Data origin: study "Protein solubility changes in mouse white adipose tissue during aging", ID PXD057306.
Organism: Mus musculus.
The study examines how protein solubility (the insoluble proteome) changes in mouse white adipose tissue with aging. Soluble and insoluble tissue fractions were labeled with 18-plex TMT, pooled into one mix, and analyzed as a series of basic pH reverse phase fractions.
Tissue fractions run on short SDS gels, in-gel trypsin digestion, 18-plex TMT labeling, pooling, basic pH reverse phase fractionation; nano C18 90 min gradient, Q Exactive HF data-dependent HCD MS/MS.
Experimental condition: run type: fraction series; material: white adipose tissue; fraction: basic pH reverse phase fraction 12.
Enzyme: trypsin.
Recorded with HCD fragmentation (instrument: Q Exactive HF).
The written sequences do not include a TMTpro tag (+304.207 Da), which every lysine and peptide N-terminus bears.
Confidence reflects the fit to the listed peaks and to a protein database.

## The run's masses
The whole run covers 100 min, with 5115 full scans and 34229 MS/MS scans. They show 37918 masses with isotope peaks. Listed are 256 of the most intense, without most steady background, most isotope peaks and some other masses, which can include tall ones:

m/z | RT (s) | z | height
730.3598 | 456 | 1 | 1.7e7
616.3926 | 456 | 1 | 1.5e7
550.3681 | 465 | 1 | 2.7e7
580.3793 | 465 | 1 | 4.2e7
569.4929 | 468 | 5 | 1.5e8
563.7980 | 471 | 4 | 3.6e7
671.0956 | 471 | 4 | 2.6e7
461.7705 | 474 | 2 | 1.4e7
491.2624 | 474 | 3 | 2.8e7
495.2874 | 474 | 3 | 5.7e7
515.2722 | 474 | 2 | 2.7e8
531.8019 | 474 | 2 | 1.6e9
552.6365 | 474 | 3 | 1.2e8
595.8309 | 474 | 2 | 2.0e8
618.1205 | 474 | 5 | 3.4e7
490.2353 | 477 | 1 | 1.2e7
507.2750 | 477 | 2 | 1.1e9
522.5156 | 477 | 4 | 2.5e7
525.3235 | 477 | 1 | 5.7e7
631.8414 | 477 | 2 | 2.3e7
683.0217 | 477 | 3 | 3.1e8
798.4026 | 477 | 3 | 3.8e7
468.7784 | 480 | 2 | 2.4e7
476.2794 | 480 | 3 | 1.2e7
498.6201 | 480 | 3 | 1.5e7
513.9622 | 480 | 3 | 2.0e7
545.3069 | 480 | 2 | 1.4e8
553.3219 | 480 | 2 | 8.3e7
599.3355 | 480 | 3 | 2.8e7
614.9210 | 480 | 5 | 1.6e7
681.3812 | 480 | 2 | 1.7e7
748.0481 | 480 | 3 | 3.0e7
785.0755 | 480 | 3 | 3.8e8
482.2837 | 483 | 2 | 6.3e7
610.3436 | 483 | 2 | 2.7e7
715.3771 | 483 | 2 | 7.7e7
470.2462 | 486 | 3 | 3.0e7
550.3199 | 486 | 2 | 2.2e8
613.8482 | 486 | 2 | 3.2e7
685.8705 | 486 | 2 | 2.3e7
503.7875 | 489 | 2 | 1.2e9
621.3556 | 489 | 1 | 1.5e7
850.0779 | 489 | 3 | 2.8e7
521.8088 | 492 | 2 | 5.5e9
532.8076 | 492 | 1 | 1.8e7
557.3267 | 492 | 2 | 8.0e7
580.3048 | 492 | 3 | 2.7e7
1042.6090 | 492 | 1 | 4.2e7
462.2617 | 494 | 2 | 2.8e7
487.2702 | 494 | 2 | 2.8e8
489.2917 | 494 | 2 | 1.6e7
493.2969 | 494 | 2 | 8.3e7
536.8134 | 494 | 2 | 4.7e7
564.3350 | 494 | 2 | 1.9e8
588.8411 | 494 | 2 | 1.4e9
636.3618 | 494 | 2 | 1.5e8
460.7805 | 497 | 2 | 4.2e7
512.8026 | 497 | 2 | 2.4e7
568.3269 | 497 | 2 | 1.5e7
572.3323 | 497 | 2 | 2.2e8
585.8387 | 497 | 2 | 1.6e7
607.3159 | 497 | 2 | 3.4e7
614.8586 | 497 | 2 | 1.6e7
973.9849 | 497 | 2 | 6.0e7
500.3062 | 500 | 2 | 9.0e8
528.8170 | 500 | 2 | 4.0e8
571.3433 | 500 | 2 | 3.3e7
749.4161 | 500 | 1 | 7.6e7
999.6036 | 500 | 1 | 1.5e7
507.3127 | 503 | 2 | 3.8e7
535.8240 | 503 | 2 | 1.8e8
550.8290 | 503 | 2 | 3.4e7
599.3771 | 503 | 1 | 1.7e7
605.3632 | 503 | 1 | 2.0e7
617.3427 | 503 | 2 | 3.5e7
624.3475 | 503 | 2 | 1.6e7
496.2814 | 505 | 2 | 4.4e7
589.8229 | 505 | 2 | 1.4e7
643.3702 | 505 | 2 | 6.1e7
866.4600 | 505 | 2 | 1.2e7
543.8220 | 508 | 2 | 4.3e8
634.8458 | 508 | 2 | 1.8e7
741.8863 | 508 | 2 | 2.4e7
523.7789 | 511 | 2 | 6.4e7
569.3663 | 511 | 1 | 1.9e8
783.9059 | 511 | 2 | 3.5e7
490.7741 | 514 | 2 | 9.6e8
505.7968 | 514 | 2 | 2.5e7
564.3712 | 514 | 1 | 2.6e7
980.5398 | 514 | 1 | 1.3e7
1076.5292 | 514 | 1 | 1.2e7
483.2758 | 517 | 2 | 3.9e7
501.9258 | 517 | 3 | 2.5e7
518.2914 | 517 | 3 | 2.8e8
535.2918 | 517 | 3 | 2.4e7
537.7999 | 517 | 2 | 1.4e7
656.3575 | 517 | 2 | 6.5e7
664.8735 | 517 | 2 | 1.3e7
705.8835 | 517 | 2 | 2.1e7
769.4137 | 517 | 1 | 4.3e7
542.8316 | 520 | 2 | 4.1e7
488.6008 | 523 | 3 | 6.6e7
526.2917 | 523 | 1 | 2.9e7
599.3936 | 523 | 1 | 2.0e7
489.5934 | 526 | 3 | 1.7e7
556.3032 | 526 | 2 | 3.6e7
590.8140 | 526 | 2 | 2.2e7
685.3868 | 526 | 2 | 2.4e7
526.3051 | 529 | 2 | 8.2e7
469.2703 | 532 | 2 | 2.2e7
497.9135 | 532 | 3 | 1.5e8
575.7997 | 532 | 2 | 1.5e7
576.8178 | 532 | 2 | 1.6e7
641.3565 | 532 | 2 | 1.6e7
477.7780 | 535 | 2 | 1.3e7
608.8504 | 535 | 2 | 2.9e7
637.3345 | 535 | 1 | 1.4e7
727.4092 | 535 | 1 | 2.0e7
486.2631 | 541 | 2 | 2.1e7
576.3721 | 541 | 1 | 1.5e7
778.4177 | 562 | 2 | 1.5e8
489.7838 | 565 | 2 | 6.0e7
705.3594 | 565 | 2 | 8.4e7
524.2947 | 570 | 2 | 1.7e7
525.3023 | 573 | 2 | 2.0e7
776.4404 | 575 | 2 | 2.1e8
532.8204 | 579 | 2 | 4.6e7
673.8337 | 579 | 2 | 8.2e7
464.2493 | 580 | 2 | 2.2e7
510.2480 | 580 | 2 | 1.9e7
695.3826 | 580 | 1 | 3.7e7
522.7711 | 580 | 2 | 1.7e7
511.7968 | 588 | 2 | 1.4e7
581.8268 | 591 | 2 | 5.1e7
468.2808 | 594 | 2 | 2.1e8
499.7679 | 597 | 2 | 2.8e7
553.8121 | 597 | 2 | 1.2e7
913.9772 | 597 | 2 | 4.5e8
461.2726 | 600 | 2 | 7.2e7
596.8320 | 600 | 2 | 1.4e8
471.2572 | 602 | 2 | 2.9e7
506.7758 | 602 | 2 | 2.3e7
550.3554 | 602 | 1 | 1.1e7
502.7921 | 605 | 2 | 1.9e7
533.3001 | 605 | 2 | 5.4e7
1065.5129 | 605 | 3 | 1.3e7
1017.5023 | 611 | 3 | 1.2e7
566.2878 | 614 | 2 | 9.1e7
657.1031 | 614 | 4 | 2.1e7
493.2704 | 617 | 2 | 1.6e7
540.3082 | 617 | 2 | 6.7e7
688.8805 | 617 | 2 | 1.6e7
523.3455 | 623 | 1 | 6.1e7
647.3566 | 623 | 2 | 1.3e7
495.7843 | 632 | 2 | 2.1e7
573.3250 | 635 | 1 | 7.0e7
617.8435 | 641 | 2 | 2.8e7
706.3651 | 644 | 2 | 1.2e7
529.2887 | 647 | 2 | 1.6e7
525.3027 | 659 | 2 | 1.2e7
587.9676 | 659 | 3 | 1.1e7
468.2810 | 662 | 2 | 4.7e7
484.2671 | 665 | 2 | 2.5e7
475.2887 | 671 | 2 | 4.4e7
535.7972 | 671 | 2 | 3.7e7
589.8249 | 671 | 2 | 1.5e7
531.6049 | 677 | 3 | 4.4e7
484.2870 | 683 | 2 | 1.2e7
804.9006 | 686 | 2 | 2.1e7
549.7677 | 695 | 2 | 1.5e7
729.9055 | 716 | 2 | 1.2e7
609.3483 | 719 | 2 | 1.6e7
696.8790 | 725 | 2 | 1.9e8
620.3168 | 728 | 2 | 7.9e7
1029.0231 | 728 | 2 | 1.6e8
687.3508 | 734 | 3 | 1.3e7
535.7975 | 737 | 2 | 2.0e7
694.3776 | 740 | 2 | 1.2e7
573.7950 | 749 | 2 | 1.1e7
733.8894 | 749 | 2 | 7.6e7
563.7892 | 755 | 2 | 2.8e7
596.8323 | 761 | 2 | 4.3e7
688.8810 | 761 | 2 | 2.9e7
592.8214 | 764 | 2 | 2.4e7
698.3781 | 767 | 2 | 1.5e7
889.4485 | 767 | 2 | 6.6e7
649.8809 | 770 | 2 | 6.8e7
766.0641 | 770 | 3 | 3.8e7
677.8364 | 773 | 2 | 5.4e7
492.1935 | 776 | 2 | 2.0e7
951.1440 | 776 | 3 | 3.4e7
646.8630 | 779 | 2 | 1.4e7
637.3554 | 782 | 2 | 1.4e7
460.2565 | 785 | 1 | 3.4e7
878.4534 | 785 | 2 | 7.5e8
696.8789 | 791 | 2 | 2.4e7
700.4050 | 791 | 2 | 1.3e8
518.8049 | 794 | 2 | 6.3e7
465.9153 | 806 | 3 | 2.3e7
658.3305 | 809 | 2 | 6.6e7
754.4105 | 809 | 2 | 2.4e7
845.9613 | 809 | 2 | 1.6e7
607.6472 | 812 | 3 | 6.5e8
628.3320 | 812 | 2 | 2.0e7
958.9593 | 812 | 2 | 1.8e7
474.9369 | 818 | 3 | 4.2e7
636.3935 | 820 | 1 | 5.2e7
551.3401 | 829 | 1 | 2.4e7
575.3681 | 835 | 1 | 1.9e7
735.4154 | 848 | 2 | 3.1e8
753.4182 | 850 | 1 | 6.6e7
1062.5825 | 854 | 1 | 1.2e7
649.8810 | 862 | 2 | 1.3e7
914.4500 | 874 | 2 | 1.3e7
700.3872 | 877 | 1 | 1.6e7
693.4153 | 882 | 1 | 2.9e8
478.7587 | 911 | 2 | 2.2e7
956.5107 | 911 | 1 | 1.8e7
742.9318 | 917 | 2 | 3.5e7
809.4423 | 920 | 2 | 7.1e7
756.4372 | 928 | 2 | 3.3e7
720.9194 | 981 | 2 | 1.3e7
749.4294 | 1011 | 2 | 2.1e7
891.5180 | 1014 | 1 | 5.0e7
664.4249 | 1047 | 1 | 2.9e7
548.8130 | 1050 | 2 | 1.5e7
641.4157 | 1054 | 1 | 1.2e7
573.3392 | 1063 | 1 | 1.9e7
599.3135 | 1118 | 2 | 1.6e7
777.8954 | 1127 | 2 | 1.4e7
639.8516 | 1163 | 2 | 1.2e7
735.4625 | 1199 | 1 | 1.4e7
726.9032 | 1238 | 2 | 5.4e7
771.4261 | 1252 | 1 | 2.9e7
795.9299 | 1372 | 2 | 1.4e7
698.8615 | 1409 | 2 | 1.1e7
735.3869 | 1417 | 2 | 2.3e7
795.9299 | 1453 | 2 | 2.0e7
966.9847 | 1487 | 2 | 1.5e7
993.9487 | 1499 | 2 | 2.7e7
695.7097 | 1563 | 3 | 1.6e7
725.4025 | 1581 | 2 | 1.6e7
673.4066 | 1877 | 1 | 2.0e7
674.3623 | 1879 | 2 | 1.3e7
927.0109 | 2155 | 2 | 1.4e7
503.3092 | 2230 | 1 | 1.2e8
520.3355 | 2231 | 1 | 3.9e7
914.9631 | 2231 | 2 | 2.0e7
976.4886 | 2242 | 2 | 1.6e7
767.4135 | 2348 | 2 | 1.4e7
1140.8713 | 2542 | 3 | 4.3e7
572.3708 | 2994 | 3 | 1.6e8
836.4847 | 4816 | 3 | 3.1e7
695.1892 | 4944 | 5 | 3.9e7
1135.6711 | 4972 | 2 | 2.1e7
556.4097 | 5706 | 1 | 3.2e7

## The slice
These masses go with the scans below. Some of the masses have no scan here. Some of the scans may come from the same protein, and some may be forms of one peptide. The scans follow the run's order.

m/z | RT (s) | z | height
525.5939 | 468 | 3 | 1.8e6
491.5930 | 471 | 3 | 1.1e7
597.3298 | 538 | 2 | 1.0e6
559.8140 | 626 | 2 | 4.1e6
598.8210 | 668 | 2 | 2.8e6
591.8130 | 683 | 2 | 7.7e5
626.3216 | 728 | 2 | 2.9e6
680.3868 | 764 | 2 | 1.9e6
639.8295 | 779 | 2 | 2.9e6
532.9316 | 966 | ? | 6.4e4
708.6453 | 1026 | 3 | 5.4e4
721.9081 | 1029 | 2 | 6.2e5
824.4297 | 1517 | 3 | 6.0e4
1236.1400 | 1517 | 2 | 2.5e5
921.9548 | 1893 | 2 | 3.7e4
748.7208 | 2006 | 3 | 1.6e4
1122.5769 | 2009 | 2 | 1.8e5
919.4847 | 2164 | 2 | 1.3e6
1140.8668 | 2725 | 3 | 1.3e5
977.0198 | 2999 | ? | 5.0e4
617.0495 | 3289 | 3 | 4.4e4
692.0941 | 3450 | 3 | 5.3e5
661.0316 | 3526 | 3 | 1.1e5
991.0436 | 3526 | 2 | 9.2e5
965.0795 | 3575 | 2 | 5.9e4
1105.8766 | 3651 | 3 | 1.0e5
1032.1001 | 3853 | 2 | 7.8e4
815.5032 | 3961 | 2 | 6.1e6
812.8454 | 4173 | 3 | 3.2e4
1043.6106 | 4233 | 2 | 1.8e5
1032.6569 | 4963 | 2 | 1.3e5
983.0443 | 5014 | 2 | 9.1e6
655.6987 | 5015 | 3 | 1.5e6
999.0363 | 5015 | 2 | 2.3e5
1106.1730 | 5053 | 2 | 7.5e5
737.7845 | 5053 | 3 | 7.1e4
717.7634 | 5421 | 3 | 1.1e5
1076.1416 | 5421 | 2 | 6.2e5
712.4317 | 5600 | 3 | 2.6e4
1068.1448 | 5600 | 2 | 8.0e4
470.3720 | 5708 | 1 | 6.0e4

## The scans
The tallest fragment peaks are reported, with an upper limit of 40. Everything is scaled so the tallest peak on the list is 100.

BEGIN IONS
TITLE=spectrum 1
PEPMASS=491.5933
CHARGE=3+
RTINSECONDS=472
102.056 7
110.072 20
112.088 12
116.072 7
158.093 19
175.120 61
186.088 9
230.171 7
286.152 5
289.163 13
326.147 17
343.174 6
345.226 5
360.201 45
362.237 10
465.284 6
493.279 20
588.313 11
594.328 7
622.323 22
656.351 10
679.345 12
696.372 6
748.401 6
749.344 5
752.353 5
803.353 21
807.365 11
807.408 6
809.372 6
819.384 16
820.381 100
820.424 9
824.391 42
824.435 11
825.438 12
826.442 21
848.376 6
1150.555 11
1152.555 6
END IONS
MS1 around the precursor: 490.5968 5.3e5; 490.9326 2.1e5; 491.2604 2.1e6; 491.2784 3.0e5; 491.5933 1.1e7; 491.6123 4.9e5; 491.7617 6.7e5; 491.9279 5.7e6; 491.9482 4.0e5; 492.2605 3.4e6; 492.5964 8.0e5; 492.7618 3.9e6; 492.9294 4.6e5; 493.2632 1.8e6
Annotated peaks: y1 (175.120), imm H (110.072), y1-NH3 (158.093), imm R-NH3 (112.088), y5 (588.313), b1 (362.237), internal GAG (186.088), imm E (102.056), b6 (748.401), y3 (345.226)
Shortlist:
  GNSGAGHNEIGR, probability 0.90
Protein: Cell adhesion molecule CEACAM10 (Ceacam10, Q61400)

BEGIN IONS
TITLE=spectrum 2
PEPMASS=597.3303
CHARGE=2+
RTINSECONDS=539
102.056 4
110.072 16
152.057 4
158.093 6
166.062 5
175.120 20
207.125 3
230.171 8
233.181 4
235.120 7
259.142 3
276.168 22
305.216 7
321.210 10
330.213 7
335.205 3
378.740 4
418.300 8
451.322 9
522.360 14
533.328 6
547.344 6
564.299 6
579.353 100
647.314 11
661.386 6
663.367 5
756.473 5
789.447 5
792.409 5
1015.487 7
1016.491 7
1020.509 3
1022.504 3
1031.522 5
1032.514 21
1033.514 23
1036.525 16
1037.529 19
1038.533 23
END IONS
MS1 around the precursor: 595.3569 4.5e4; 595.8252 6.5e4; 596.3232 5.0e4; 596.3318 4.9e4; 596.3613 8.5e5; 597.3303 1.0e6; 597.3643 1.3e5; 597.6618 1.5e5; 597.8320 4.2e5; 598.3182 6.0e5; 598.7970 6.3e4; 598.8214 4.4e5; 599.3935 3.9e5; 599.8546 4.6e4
Annotated peaks: y2 (276.168), y1 (175.120), y5 (647.314), b1 (418.300), tag ion (305.216), b3 (661.386), b2 (547.344), y1-NH3 (158.093), b4 (789.447), imm E (102.056), y2-NH3 (259.142)
Shortlist:
  LENQETR, probability 0.99
Protein: Rho GTPase-activating protein 26 (Arhgap26, Q6ZQ82)

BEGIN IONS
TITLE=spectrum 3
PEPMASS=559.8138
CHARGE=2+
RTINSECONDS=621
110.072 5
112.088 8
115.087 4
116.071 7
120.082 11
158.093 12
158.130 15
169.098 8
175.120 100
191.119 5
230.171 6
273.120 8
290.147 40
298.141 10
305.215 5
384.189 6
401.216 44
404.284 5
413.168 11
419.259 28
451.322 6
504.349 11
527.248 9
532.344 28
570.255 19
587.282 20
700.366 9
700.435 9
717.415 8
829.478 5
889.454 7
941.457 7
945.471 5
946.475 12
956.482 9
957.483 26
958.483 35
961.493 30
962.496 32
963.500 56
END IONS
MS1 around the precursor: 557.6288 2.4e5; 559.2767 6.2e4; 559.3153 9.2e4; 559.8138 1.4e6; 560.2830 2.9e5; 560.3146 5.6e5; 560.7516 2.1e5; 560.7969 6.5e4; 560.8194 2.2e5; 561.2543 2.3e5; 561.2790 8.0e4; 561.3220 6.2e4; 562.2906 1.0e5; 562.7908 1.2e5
Annotated peaks: y1 (175.120), y2 (290.147), b1 (419.259), b2 (532.344), y5 (587.282), y5-NH3 (570.255), y1-NH3 (158.093), internal PAED (413.168), a2 (504.349), internal PAE (298.141), y6 (700.366), b4 (700.435), internal PA (169.098), y2-NH3 (273.120), imm R-NH3 (112.088), b5 (829.478), tag ion (305.215)
Shortlist:
  NLPAEDR, probability 0.99
Protein: PALM2-AKAP2 fusion protein (Pakap, O54931)

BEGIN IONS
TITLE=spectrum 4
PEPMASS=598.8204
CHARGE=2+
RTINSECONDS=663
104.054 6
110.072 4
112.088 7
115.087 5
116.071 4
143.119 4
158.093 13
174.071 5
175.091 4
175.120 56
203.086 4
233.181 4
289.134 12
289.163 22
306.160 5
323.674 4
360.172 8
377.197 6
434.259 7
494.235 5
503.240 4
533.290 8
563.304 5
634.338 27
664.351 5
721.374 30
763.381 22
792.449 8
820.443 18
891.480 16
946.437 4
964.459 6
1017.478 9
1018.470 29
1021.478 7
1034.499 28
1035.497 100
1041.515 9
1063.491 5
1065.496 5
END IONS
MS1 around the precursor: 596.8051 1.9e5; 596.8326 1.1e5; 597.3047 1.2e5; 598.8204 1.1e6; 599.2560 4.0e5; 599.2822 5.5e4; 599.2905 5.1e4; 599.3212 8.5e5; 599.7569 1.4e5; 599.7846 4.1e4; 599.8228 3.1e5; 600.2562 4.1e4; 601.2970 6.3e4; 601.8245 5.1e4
Annotated peaks: y1 (175.120), b4 (721.374), y6 (634.338), y7 (763.381), b5 (820.443), b6 (891.480), y1-NH3 (158.093), y2-NH3 (289.134), y3-NH3 (360.172), y5 (533.290), a5 (792.449), b1 (434.259), imm R-NH3 (112.088), imm M (104.054), y3 (377.197), b3 (664.351), b2 (563.304), y2 (306.160), internal AM-CO (175.091), internal AM (203.086)
Shortlist:
  EETGVAMR, probability 0.99
Protein: Protein-glutamine gamma-glutamyltransferase 2 (Tgm2, P21981)

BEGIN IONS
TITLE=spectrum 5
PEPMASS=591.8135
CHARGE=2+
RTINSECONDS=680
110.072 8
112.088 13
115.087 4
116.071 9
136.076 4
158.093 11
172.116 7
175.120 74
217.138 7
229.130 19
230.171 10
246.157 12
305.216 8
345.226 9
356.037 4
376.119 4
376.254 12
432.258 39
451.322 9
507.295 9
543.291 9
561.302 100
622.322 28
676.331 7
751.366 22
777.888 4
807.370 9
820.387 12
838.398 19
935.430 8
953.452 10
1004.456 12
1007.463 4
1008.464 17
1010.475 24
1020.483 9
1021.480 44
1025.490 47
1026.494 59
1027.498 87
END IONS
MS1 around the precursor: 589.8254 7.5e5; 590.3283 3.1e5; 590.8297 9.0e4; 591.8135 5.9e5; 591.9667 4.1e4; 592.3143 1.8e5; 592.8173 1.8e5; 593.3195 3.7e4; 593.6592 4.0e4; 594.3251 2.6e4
Annotated peaks: y5 (561.302), y1 (175.120), y4 (432.258), b3 (622.322), b4 (751.366), y2-NH3 (229.130), b5 (838.398), imm R-NH3 (112.088), b1 (376.254), b5-H2O (820.387), y2 (246.157), y1-NH3 (158.093), y5-H2O (543.291), y7 (807.370), y3 (345.226), b2 (507.295), tag ion (305.216), y6 (676.331), internal MDE (376.119)
Shortlist:
  AMDESVAR, probability 0.99
Protein: Retinol dehydrogenase 14 (Rdh14, Q9ERI6)

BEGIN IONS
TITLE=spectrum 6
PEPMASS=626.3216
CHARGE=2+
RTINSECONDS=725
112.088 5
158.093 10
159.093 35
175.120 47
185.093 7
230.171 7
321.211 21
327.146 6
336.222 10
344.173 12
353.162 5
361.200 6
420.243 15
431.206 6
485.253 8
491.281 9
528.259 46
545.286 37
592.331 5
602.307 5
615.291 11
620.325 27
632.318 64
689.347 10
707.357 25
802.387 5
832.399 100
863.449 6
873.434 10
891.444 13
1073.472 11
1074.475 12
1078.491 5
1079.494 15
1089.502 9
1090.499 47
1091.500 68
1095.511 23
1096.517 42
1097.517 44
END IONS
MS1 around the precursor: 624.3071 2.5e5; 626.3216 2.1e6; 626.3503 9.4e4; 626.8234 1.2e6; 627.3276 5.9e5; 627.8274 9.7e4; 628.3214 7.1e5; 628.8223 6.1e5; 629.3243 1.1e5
Annotated peaks: y7 (832.399), y5 (632.318), y1 (175.120), y4-NH3 (528.259), y4 (545.286), imm W (159.093), b3 (620.325), b4 (707.357), b1 (420.243), b6 (891.444), y2-NH3 (344.173), y5-NH3 (615.291), y1-NH3 (158.093), b6-H2O (873.434), b4-H2O (689.347), b2 (491.281), internal SP (185.093), y2 (361.200), a6 (863.449), y3-NH3 (431.206), a3 (592.331), imm R-NH3 (112.088)
Shortlist:
  DAESPSWR, probability 0.99
Protein: Unconventional myosin-Ic (Myo1c, Q9WTI7)

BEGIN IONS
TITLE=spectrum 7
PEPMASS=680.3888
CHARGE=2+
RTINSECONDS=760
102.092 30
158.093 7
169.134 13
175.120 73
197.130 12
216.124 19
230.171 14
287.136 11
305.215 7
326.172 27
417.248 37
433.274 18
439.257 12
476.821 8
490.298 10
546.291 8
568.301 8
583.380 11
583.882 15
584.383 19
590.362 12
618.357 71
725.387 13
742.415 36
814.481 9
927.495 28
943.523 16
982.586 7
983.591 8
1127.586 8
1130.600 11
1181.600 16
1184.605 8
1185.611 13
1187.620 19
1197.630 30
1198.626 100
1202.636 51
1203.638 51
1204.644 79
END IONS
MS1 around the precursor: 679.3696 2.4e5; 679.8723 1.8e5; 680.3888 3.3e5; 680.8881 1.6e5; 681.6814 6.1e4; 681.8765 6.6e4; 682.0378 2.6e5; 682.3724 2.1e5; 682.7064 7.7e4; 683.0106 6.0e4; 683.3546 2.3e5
Annotated peaks: y1 (175.120), b3 (618.357), y3 (417.248), y6 (742.415), y8 (927.495), internal PVE (326.172), b1 (433.274), b6 (943.523), y6-NH3 (725.387), a3 (590.362), internal PVEI (439.257), y2-NH3 (287.136), b2 (490.298), b5 (814.481), y4 (546.291), internal PVEIE (568.301), tag ion (305.215), y1-NH3 (158.093)
Shortlist:
  QGQPVEIER, probability 0.99
Protein: Transcription factor COE1 (Ebf1, Q07802) (or a close relative)

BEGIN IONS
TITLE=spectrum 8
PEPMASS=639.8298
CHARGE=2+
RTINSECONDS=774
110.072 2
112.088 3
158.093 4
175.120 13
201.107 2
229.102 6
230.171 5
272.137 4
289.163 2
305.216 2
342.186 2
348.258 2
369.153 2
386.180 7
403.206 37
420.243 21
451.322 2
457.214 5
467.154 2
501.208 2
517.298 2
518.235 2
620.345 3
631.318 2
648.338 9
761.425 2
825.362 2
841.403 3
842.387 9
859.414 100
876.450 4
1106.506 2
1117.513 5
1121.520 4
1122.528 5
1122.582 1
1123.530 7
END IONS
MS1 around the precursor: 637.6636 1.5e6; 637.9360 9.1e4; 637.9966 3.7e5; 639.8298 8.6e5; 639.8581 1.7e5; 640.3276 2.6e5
Annotated peaks: y7 (859.414), y3 (403.206), b1 (420.243), y1 (175.120), y7-NH3 (842.387), b3 (648.338), y3-NH3 (386.180), internal PM (229.102), internal PMID (457.214), b5 (876.450), y2-NH3 (272.137), y1-NH3 (158.093), y7-H2O (841.403), a3 (620.345), imm R-NH3 (112.088), internal PMI (342.186), y4 (518.235), y2 (289.163), internal PM-CO (201.107), b2 (517.298), y5 (631.318), tag ion (305.216), b4 (761.425), y4-NH3 (501.208)
Shortlist:
  DPMIDNNR, probability 0.99
Protein: Protein arginine N-methyltransferase 5 (Prmt5, Q8CIG8)

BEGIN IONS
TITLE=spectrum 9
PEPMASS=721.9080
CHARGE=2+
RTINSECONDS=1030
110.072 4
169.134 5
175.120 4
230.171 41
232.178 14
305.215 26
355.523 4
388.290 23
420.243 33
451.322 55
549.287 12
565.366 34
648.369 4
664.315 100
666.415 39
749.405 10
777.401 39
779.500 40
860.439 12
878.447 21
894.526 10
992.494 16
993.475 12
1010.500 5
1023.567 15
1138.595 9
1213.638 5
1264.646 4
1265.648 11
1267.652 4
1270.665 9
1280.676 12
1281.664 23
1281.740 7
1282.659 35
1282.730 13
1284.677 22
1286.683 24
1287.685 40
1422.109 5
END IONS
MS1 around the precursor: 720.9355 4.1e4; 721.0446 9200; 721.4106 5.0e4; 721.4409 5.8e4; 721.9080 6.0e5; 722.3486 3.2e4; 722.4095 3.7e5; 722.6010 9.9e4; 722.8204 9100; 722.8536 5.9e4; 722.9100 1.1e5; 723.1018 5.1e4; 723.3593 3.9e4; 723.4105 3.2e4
Annotated peaks: b3 (664.315), y1 (451.322), y4 (779.500), b4 (777.401), y3 (666.415), y2 (565.366), b1 (420.243), tag ion (305.215), b5 (878.447), b6 (992.494), y6 (1023.567), b5-H2O (860.439), b2 (549.287), y5 (894.526), a4 (749.405)
Shortlist:
  DEDLTNK, probability 0.99
Protein: Inhibitor of nuclear factor kappa-B kinase-interacting protein (Ikbip, Q9DBZ1)

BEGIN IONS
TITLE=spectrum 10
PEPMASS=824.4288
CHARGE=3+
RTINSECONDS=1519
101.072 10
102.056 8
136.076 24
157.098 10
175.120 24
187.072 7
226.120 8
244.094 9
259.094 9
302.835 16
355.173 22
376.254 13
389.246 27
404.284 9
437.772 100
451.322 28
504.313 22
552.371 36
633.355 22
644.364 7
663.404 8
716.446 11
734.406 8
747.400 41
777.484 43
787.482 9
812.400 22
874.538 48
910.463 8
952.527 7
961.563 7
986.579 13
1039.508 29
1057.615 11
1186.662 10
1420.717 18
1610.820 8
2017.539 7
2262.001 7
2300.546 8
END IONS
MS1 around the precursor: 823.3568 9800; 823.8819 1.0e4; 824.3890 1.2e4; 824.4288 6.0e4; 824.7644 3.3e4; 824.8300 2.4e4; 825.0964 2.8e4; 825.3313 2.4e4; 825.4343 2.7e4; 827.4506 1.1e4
Annotated peaks: y5++ (437.772), y5 (874.538), y4 (777.484), b4 (747.400), y2 (552.371), b6 (1039.508), y1 (451.322), y4++ (389.246), imm Y (136.076), b3 (633.355), b2 (504.313), b1 (376.254), imm Q (101.072), internal EN (244.094), internal EE (259.094), y3-NH3 (663.404), b5 (910.463), imm E (102.056), internal PQ (226.120), y6 (961.563), internal EG (187.072)
Shortlist:
  AQENYEGGEEVSPPQTK, probability 0.99
Protein: Ubiquitin carboxyl-terminal hydrolase 9X (Usp9x, P70398)

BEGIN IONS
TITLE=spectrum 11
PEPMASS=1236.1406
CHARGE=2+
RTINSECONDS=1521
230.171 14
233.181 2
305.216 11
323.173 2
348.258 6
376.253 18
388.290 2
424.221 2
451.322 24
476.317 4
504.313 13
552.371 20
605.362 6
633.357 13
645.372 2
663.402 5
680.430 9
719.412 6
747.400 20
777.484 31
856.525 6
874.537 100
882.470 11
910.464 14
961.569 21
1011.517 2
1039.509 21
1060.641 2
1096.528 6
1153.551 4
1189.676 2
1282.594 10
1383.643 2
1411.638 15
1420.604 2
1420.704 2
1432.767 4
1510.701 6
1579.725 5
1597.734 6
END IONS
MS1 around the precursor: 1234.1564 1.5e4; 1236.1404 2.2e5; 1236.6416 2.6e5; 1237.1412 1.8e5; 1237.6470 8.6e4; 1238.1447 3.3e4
Same neutral mass as scan 10, at another charge and at about the same time. The peaks in common include that scan's b4, b5, b6, y1, y2, y4, y5 and y6.
Annotated peaks: y5 (874.537), y4 (777.484), y1 (451.322), b6 (1039.509), y6 (961.569), y2 (552.371), b4 (747.400), b1 (376.253), b10 (1411.638), b5 (910.464), b2 (504.313), b3 (633.357), tag ion (305.216), a5 (882.470), b9 (1282.594), y3 (680.430), a1 (348.258), a3 (605.362), b12 (1597.734), b7 (1096.528), b11 (1510.701), y5-H2O (856.525), b12-H2O (1579.725), y3-NH3 (663.402), b8 (1153.551), y11 (1432.767), a2 (476.317), internal PPQ (323.173), a6 (1011.517), y7 (1060.641), internal PPQT (424.221), a10 (1383.643), y8 (1189.676)
Shortlist:
  AQENYEGGEEVSPPQTK, probability 0.99
Protein: Ubiquitin carboxyl-terminal hydrolase 9X (Usp9x, P70398)

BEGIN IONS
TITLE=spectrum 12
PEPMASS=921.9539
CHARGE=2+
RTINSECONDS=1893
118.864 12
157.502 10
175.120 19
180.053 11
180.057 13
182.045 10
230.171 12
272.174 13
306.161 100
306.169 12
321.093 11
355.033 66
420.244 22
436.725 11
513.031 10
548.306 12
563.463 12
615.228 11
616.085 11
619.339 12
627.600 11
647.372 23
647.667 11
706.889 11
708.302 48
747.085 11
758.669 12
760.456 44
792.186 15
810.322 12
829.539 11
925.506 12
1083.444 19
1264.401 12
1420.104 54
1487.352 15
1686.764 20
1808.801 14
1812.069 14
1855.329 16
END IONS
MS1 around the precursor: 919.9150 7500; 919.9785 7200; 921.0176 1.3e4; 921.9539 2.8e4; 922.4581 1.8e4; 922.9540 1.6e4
Annotated peaks: y2 (306.161), y6 (708.302), b4 (760.456), b3 (647.372), b1 (420.244), y1 (175.120), y9 (1083.444), b2 (548.306), internal PDSAED (615.228)
Shortlist:
  DQVIYPDSAEDMR, probability 0.99
Protein: ATP-binding cassette sub-family D member 1 (Abcd1, P48410)

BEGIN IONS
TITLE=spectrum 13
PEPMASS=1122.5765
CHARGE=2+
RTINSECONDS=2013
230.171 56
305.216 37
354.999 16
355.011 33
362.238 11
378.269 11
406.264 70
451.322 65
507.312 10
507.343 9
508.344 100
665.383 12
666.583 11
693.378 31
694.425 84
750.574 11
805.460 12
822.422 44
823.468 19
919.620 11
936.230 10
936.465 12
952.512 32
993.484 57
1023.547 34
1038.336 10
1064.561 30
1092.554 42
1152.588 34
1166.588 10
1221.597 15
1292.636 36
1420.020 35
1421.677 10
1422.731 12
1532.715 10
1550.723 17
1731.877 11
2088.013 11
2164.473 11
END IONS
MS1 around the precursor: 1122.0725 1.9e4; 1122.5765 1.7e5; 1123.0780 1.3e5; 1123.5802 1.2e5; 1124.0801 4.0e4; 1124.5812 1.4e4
Annotated peaks: y2 (508.344), y3 (694.425), b1 (406.264), y1 (451.322), b7 (993.484), b5 (822.422), b8 (1092.554), tag ion (305.216), b10 (1292.636), y7 (1152.588), y6 (1023.547), y5 (952.512), b4 (693.378), a8 (1064.561), y4 (823.468), b12 (1550.723), b9 (1221.597), y10 (1422.731), y4-H2O (805.460), b6 (936.465), a4 (665.383), a1 (378.269), b12-H2O (1532.715), b2 (507.312), b11 (1421.677)
Shortlist:
  TTGEENGVEAEEWGK, probability 0.99
Protein: Dynamin-1-like protein (Dnm1l, Q8K1M6)

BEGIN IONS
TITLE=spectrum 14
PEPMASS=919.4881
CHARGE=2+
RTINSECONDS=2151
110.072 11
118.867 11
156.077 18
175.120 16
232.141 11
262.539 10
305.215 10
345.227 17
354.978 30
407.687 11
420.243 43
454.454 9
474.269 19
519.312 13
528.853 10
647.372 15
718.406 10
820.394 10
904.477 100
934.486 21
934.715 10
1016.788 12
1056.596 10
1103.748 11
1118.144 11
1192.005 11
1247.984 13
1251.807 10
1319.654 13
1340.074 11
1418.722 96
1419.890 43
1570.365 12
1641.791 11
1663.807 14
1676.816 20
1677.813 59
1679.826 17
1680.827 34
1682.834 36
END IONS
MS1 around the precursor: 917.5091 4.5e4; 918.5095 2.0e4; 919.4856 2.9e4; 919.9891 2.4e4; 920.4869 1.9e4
Annotated peaks: y8 (904.477), y13 (1418.722), b1 (420.243), b6 (934.486), y4 (474.269), y3 (345.227), y1 (175.120), b3 (647.372), y12 (1319.654), b2 (519.312), y2 (232.141), tag ion (305.215), b4 (718.406)
Shortlist:
  DVQATDTSIEELGR, probability 0.99
Protein: Stomatin-like protein 2, mitochondrial (Stoml2, Q99JB2)

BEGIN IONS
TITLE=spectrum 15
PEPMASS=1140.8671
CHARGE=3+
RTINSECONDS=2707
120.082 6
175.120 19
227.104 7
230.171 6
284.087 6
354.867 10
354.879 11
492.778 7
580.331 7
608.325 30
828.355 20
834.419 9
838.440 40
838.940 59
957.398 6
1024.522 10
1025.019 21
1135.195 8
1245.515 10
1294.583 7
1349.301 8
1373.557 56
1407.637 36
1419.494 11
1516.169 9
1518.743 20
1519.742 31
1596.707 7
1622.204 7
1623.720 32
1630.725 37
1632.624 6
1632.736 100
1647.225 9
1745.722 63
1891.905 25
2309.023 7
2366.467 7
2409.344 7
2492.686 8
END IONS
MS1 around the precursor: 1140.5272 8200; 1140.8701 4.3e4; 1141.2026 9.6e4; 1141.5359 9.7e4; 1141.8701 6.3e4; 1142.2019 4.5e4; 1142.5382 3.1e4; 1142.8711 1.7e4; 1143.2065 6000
Annotated peaks: y17 (1745.722), b12++ isotope (838.940), y13 (1373.557), b12++ (838.440), b3 (608.325), b16++ isotope (1025.019), y8 (828.355), y1 (175.120), b16++ (1024.522), b5 (834.419), prec-NH3+++ (1135.195), a3 (580.331), imm F (120.082), y9 (957.398)
Shortlist:
  SSEPEVFVRPQDSIGDEASEEMSSSSSSR, probability 0.90
Protein: Seminal vesicle secretory protein 4 (Svs4, P18419)

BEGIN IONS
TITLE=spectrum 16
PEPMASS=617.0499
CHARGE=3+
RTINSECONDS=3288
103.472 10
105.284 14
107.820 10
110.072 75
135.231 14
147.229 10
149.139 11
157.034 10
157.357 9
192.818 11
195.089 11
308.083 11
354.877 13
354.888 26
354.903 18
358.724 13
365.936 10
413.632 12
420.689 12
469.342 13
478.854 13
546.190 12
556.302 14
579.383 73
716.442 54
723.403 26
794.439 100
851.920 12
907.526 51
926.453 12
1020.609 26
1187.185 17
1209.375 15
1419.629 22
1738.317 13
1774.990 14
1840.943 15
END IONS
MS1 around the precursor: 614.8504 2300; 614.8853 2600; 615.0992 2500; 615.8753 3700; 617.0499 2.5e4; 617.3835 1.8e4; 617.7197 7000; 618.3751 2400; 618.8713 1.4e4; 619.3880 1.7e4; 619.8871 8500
Annotated peaks: b5 (794.439), imm H (110.072), y3 (579.383), y4 (716.442), b6 (907.526), b4 (723.403), b7 (1020.609), y4++ (358.724), internal HG (195.089)
Shortlist:
  AFAEALLLHGAK, probability 0.99
Protein: 15-hydroxyprostaglandin dehydrogenase [NAD(+)] (Hpgd, Q8VCC1)

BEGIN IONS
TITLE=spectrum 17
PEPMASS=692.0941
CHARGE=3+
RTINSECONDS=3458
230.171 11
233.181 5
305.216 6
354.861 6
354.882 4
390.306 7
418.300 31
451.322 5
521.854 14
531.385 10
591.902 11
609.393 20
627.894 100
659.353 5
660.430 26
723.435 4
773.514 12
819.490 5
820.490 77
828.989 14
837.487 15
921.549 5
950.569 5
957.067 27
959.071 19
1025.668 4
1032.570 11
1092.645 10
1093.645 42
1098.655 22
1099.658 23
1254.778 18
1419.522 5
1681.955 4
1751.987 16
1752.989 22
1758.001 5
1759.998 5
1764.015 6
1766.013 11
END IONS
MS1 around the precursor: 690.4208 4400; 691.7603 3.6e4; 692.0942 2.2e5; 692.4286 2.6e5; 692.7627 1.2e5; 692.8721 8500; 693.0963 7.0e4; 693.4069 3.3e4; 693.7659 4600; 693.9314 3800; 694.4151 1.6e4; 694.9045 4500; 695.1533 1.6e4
Annotated peaks: b8++ (627.894), y5 (820.490), b1 (418.300), b3 (660.430), y3 (609.393), b8 (1254.778), y12++ (828.989), b6++ (521.854), b4 (773.514), y7 (1032.570), b2 (531.385), a1 (390.306), tag ion (305.216), y1 (451.322), y4 (723.435), b6-NH3 (1025.668)
Shortlist:
  ILELLRPDPNTGK, probability 0.99
Protein: Splicing factor 3B subunit 3 (Sf3b3, Q921M3)

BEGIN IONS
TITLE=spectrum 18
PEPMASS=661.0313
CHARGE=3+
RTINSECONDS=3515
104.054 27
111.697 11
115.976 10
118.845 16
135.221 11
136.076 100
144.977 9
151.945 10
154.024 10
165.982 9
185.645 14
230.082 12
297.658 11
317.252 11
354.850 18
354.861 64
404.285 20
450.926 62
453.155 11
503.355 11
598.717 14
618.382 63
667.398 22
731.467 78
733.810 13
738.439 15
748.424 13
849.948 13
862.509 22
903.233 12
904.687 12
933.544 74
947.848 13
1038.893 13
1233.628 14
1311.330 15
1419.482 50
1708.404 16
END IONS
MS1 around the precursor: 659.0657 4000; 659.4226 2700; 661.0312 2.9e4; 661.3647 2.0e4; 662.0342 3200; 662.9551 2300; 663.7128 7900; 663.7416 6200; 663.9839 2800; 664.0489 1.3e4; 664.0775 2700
Annotated peaks: imm Y (136.076), b4 (731.467), b6 (933.544), b3 (618.382), imm M (104.054), y3 (667.398), b5 (862.509), b1 (404.285), y4 (738.439), b2 (503.355)
Shortlist:
  VVDLMAYM(+15.99)ASKE, probability 0.99
Protein: Glyceraldehyde-3-phosphate dehydrogenase (Gapdh, P16858)

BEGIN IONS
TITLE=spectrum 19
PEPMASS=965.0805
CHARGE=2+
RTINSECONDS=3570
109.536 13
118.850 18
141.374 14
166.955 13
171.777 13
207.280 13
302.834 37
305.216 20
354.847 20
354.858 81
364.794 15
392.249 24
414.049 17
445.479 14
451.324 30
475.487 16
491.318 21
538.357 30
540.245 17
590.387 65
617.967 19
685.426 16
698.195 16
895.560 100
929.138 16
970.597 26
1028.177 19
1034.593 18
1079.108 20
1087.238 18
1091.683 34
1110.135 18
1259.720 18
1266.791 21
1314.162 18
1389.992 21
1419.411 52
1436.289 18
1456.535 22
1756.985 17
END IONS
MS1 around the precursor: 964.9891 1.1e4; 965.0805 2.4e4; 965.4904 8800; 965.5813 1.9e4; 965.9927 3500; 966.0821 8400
Annotated peaks: y5 (895.560), b3 (590.387), y7 (1091.683), y1 (451.324), y2 (538.357), b7-CH4SO (970.597), b1 (392.249), b2 (491.318), tag ion (305.216), b7 (1034.593), y3 (685.426)
Shortlist:
  SVVM(+15.99)TPVPLFSK, probability 0.99
Protein: Cyclin-G-associated kinase (Gak, Q99KY4)

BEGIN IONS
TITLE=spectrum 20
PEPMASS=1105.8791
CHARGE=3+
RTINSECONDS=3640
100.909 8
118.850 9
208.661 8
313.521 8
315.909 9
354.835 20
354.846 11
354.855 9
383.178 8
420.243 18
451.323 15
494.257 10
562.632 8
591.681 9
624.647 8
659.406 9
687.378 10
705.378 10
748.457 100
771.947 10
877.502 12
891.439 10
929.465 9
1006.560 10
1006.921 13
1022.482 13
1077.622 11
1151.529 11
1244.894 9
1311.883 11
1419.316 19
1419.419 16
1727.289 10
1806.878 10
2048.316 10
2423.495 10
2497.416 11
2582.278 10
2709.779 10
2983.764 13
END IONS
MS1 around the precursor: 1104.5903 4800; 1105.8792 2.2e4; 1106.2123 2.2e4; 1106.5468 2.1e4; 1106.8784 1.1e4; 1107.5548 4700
Annotated peaks: y4 (748.457), b1 (420.243), y1 (451.323), b7 (1022.482), y5 (877.502), y7 (1077.622), b8 (1151.529), b6 (891.439), b4 (705.378)
Shortlist:
  DPSTGEMEEESTDENGLLSLEPAEK, probability 0.90
Protein: Cell surface glycoprotein MUC18 (Mcam, Q8R2Y2)

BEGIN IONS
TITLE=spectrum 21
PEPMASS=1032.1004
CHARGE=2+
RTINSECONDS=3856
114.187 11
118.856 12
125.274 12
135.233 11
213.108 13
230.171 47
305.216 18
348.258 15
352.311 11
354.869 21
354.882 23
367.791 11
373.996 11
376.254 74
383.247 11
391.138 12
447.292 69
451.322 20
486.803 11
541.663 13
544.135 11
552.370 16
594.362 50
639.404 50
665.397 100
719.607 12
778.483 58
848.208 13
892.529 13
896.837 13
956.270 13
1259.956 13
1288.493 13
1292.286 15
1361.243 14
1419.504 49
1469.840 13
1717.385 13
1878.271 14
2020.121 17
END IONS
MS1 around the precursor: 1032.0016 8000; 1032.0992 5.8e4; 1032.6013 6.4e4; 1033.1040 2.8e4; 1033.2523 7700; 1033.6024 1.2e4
Annotated peaks: b4 (665.397), b1 (376.254), b2 (447.292), b5 (778.483), b3 (594.362), y3 (639.404), y1 (451.322), tag ion (305.216), y2 (552.370), a1 (348.258), y13 (1469.840), b7 (892.529)
Shortlist:
  AAFALGGLGSGFASTK, probability 0.99
Protein: Multifunctional protein CAD (Cad, B2RQC6)

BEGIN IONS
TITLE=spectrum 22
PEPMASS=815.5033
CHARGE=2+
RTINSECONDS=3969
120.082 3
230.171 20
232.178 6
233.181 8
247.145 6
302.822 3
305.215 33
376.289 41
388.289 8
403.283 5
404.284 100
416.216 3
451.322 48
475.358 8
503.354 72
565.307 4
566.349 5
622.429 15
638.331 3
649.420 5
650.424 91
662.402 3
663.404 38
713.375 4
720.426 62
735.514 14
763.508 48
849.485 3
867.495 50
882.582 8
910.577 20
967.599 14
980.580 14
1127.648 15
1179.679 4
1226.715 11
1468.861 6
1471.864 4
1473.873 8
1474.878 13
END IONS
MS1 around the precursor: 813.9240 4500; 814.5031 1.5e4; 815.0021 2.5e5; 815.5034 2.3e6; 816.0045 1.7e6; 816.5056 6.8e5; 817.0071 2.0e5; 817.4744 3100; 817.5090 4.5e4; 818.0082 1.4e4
Annotated peaks: b1 (404.284), b3 (650.424), b2 (503.354), y4 (720.426), y5 (867.495), b4 (763.508), y1 (451.322), a1 (376.289), y3 (663.404), tag ion (305.215), b5 (910.577), a3 (622.429), y7 (1127.648), a4 (735.514), b6 (967.599), y6 (980.580), y8 (1226.715), a5 (882.582), a2 (475.358), internal VF (247.145), y2 (566.349), b8 (1179.679), imm F (120.082), y5-H2O (849.485)
Shortlist:
  VVFIFGPDK, probability 0.99
Protein: Peroxiredoxin-6 (Prdx6, O08709)

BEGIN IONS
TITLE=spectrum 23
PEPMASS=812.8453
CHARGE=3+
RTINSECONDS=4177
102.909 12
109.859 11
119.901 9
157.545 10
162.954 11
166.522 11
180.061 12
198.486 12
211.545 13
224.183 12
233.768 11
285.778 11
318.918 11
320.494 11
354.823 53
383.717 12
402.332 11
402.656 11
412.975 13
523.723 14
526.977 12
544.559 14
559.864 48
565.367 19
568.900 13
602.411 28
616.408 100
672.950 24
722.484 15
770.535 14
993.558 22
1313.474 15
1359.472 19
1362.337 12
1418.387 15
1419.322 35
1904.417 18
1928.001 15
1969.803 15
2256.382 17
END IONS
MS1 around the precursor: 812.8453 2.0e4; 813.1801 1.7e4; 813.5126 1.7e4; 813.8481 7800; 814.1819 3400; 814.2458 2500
Annotated peaks: b6++ (616.408), b5++ (559.864), b7++ (672.950), y6 (993.558), y2 (565.367), b8++ (722.484)
Shortlist:
  KNPLGLIVALDENK, probability 0.90
Protein: Sucrase-isomaltase, intestinal (Mgam, A0A571BF69)

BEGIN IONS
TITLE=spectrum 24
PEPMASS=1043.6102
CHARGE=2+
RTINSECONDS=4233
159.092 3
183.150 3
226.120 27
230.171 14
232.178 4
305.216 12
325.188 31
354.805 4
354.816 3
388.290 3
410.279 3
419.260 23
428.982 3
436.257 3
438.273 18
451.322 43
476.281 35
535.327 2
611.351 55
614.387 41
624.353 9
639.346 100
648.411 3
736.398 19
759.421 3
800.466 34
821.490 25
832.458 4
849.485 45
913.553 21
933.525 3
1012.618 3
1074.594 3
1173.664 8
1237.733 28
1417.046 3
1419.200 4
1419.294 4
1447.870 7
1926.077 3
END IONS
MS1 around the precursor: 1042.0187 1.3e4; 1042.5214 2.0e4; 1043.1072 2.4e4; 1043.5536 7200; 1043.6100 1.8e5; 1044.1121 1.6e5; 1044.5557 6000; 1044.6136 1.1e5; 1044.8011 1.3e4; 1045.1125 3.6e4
Annotated peaks: b3 (639.346), a3 (611.351), b5 (849.485), y1 (451.322), y2 (614.387), b2 (476.281), y3 (800.466), internal PQV (325.188), y7 (1237.733), internal PQ (226.120), a5 (821.490), b1 (419.260), y4 (913.553), b4 (736.398), internal IPQV (438.273), tag ion (305.216), internal PQVLW (624.353), b8 (1173.664), y9 (1447.870), b5-NH3 (832.458), y5 (1012.618), internal PIPQ (436.257), internal PIPQVL (648.411), b7 (1074.594), imm W (159.092), internal PIPQV (535.327)
Shortlist:
  NGYPIPQVLWYK, probability 0.99
Protein: Cell surface glycoprotein MUC18 (Mcam, Q8R2Y2)

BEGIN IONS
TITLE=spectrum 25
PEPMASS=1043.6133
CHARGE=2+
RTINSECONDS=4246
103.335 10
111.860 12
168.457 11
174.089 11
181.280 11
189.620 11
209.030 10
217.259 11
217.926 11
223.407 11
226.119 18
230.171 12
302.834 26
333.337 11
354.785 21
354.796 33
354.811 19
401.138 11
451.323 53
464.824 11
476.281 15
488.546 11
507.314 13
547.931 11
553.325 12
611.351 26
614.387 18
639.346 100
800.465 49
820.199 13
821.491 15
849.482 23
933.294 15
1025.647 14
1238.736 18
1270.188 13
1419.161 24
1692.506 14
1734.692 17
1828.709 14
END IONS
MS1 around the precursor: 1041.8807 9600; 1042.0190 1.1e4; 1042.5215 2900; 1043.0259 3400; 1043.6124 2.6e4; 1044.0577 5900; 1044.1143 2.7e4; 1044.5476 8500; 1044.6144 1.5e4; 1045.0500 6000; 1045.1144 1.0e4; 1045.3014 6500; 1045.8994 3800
Same precursor as scan 24 and at about the same time. Shared peaks include scan 24's b2, b3, b5, y1, y2 and y3.
Annotated peaks: b3 (639.346), y1 (451.323), y3 (800.465), a3 (611.351), b5 (849.482), y2 (614.387), b2 (476.281), a5 (821.491)
Shortlist:
  NGYPIPQVLWYK, probability 0.99
Protein: Cell surface glycoprotein MUC18 (Mcam, Q8R2Y2)

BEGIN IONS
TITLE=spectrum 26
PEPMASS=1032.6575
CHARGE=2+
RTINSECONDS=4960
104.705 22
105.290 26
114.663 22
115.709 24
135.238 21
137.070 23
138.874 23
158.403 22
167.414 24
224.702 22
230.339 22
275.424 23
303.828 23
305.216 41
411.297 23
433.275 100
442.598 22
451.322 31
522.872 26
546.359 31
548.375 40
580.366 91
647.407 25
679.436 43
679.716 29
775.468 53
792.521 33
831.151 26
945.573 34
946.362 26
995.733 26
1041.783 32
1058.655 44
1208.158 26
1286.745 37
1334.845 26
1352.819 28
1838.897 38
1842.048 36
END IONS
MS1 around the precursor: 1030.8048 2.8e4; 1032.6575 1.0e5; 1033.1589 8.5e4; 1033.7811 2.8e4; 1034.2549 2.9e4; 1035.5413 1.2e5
Annotated peaks: b1 (433.275), y2 (580.366), b4 (775.468), b7 (1058.655), y3 (679.436), tag ion (305.216), b6 (945.573), y4 (792.521), y1 (451.322), b2 (546.359), b3 (647.407)
Shortlist:
  QLTQLGLLTLVEK, probability 0.99
Protein: DENN domain-containing protein 4C (Dennd4c, A6H8H2)

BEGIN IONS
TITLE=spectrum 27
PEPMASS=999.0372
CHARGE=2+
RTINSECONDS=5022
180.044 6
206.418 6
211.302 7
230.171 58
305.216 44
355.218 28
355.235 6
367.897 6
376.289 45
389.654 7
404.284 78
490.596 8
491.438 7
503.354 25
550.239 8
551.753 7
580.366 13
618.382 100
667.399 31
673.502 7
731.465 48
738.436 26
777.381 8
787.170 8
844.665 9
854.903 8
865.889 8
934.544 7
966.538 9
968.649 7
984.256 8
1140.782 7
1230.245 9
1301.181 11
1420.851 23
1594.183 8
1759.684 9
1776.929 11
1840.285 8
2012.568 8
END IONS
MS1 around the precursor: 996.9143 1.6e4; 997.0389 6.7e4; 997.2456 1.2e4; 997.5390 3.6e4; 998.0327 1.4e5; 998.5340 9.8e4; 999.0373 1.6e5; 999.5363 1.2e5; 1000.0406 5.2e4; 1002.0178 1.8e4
Compared with scan 18, this peptide measures about 15.99 Da heavier. The peaks in common include that scan's b1, b2, b3, b4, y3 and y4.
Annotated peaks: b3 (618.382), b1 (404.284), b4 (731.465), a1 (376.289), tag ion (305.216), y3 (667.399), y4 (738.436), b2 (503.354), y2 (580.366)
Shortlist:
  VVDLM(+15.99)AYM(+15.99)ASKE, probability 0.99
Protein: Glyceraldehyde-3-phosphate dehydrogenase (Gapdh, P16858)

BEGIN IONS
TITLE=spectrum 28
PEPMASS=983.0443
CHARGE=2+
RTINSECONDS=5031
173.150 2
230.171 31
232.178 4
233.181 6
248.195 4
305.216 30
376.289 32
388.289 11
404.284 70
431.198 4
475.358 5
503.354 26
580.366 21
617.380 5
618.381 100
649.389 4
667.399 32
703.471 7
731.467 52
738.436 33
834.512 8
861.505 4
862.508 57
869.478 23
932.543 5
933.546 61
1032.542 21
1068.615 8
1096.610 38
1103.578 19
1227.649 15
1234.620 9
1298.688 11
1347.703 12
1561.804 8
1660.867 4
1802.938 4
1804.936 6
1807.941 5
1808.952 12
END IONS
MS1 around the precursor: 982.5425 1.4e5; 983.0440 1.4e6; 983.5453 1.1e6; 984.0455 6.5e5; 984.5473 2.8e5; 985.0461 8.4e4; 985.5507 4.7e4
Compared with scan 18, the neutral mass is about 16.00 Da lighter. Recurring here: scan 18's b1, b2, b3, b4, b5, b6, y3 and y4.
Annotated peaks: b3 (618.381), b1 (404.284), b6 (933.546), b5 (862.508), b4 (731.467), b7 (1096.610), y4 (738.436), a1 (376.289), y3 (667.399), tag ion (305.216), b2 (503.354), y5 (869.478), y6 (1032.542), y2 (580.366), y7 (1103.578), b8 (1227.649), y9 (1347.703), b9 (1298.688), y8 (1234.620), a7 (1068.615), a5 (834.512), y11 (1561.804), a4 (703.471), a2 (475.358), internal DLMA (431.198), y3-H2O (649.389)
Shortlist:
  VVDLMAYMASKE, probability 0.99
Protein: Glyceraldehyde-3-phosphate dehydrogenase (Gapdh, P16858)

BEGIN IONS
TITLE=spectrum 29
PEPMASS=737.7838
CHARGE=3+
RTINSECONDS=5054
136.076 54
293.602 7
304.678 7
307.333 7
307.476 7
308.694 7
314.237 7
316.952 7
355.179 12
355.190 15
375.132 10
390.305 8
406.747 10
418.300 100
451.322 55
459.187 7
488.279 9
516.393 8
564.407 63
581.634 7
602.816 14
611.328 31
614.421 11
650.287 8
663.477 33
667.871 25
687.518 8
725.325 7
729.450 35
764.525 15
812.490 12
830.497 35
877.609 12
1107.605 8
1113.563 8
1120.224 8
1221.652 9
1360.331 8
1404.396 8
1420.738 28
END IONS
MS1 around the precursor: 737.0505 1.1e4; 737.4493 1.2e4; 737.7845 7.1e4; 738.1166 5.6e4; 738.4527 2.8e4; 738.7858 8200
Annotated peaks: b1 (418.300), y2 (564.407), y1 (451.322), imm Y (136.076), b5 (830.497), b4 (729.450), y3 (663.477), y4 (764.525), y5 (877.609), b5-H2O (812.490), b3 (614.421), b8 (1221.652), b7 (1107.605), a1 (390.305)
Shortlist:
  IPVDTYNNILTVLK, probability 0.99
Protein: Vacuolar protein sorting-associated protein 35 (Vps35, Q9EQH3)

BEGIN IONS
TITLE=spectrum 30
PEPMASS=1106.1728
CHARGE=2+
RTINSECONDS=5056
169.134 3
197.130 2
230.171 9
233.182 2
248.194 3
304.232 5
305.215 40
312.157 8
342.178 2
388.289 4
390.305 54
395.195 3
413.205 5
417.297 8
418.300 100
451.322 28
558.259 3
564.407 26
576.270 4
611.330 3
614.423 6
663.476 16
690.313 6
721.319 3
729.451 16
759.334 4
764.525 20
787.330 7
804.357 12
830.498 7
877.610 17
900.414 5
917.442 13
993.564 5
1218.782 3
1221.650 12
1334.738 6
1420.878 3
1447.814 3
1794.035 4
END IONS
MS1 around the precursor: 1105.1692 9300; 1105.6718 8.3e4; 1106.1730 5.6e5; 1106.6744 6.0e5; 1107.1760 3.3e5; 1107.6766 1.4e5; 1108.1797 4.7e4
Same neutral mass as scan 29, in a different charge state and at about the same time. Shared peaks include that scan's b4, b5, b8, y1, y2, y3, y4 and y5.
Annotated peaks: b1 (418.300), a1 (390.305), tag ion (305.215), y1 (451.322), y2 (564.407), y4 (764.525), y5 (877.610), b4 (729.451), y3 (663.476), b8 (1221.650), internal PVD (312.157), b5 (830.498), b9 (1334.738), b3 (614.423), internal PVDTYN (690.313), internal PVDT (413.205), b6 (993.564), internal PVDTY (576.270), y13 (1794.035), b10 (1447.814), y8 (1218.782), internal PV-CO (169.134), internal PV (197.130), internal NNI (342.178)
Shortlist:
  IPVDTYNNILTVLK, probability 0.99
Protein: Vacuolar protein sorting-associated protein 35 (Vps35, Q9EQH3)

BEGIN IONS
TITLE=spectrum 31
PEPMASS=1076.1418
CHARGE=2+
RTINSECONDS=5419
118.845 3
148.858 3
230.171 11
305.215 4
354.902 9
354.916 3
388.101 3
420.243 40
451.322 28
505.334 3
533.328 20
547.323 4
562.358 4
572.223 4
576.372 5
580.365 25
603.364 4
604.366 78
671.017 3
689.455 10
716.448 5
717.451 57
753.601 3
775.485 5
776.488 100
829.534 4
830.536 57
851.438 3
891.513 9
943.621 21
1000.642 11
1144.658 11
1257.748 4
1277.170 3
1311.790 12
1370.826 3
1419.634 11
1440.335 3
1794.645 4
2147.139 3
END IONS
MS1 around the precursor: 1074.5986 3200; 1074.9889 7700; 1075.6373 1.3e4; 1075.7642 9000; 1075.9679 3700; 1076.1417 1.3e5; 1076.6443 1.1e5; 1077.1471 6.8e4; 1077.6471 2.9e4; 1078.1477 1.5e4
Annotated peaks: y4 (776.488), b3 (604.366), b5 (830.536), b4 (717.451), b1 (420.243), y1 (451.322), y2 (580.365), b6 (943.621), b2 (533.328), b10-CH4SO (1311.790), y8-CH4SO (1144.658), b7 (1000.642), a4 (689.455), y5 (891.513), a3 (576.372), tag ion (305.215), y9-CH4SO (1257.748), y2-H2O (562.358), y10-CH4SO (1370.826), a2 (505.334)
Shortlist:
  DLAILLGM(+15.99)LDPVEK, probability 0.99
Protein: Peroxiredoxin-6 (Prdx6, O08709)

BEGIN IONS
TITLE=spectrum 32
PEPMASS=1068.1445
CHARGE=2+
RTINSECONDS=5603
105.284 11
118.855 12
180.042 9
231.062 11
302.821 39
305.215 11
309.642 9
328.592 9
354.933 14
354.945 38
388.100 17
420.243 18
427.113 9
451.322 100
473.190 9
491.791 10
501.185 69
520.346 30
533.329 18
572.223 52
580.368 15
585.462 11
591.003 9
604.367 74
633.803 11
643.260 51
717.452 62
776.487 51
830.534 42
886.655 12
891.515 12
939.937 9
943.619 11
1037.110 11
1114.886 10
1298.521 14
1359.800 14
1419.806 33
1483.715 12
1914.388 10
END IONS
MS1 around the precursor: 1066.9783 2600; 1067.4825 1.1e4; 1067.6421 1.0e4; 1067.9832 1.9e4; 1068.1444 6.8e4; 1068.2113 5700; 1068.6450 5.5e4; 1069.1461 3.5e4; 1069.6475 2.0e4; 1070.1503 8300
Against scan 31, the neutral mass is about 15.99 Da lighter. The peaks in common include scan 31's b3, b4, b5, b6, y1, y2, y4 and y5.
Annotated peaks: y1 (451.322), b3 (604.367), b4 (717.452), y4 (776.487), b5 (830.534), b1 (420.243), b2 (533.329), y2 (580.368), b10 (1359.800), y5 (891.515), tag ion (305.215), b6 (943.619)
Shortlist:
  DLAILLGMLDPVEK, probability 0.99
Protein: Peroxiredoxin-6 (Prdx6, O08709)

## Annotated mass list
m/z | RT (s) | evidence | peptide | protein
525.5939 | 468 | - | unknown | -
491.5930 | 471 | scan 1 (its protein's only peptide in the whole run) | GNSGAGHNEIGR | Ceacam10 (rests on one peptide)
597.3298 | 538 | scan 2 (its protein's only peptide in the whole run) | LENQETR | Arhgap26 (rests on one peptide)
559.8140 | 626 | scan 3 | NLPAEDR | Pakap
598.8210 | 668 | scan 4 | EETGVAMR | Tgm2
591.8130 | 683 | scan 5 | AMDESVAR | Rdh14
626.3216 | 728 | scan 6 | DAESPSWR | Myo1c
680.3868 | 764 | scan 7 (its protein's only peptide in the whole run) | QGQPVEIER | Ebf1 (or a close relative) (rests on one peptide)
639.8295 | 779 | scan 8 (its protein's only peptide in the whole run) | DPMIDNNR | Prmt5 (rests on one peptide)
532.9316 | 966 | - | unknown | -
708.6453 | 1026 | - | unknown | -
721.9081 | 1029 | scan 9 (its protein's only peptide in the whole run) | DEDLTNK | Ikbip (rests on one peptide)
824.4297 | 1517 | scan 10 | AQENYEGGEEVSPPQTK | Usp9x
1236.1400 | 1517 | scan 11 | AQENYEGGEEVSPPQTK | Usp9x
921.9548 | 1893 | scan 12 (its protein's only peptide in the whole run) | DQVIYPDSAEDMR | Abcd1 (rests on one peptide)
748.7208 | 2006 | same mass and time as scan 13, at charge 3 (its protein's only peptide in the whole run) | TTGEENGVEAEEWGK | Dnm1l (rests on one peptide)
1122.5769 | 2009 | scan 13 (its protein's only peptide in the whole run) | TTGEENGVEAEEWGK | Dnm1l (rests on one peptide)
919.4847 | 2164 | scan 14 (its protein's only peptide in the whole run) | DVQATDTSIEELGR | Stoml2 (rests on one peptide)
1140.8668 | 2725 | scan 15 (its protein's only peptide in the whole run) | SSEPEVFVRPQDSIGDEASEEMSSSSSSR | Svs4 (rests on one peptide)
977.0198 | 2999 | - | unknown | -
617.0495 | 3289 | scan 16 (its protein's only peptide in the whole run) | AFAEALLLHGAK | Hpgd (rests on one peptide)
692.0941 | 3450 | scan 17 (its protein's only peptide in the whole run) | ILELLRPDPNTGK | Sf3b3 (rests on one peptide)
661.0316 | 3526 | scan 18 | VVDLMAYM(+15.99)ASKE | Gapdh
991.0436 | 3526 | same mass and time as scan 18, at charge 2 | VVDLMAYM(+15.99)ASKE | Gapdh
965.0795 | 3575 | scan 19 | SVVM(+15.99)TPVPLFSK | Gak
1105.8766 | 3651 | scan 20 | DPSTGEMEEESTDENGLLSLEPAEK | Mcam
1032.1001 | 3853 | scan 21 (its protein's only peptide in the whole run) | AAFALGGLGSGFASTK | Cad (rests on one peptide)
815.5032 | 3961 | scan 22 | VVFIFGPDK | Prdx6
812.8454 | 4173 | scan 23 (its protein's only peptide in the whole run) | KNPLGLIVALDENK | Mgam (rests on one peptide)
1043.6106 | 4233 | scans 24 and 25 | NGYPIPQVLWYK | Mcam
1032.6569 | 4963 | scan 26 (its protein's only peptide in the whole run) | QLTQLGLLTLVEK | Dennd4c (rests on one peptide)
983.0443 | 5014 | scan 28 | VVDLMAYMASKE | Gapdh
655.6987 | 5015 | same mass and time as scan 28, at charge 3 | VVDLMAYMASKE | Gapdh
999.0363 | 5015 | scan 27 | VVDLM(+15.99)AYM(+15.99)ASKE | Gapdh
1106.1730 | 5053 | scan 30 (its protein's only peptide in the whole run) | IPVDTYNNILTVLK | Vps35 (rests on one peptide)
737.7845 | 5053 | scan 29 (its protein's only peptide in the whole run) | IPVDTYNNILTVLK | Vps35 (rests on one peptide)
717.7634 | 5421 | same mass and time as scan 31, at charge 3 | DLAILLGM(+15.99)LDPVEK | Prdx6
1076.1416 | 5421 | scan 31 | DLAILLGM(+15.99)LDPVEK | Prdx6
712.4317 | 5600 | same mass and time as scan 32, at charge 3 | DLAILLGMLDPVEK | Prdx6
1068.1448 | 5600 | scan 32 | DLAILLGMLDPVEK | Prdx6
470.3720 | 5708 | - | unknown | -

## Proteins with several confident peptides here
- Scans 20, 24 and 25: 2 peptides of Cell surface glycoprotein MUC18 (Mcam, Q8R2Y2). These scans cover residues 167-178 and 290-314 of its 648 residues.
- Scans 22, 31 and 32: 2 peptides of Peroxiredoxin-6 (Prdx6, O08709). These scans cover residues 109-122 and 133-141 of its 224 residues.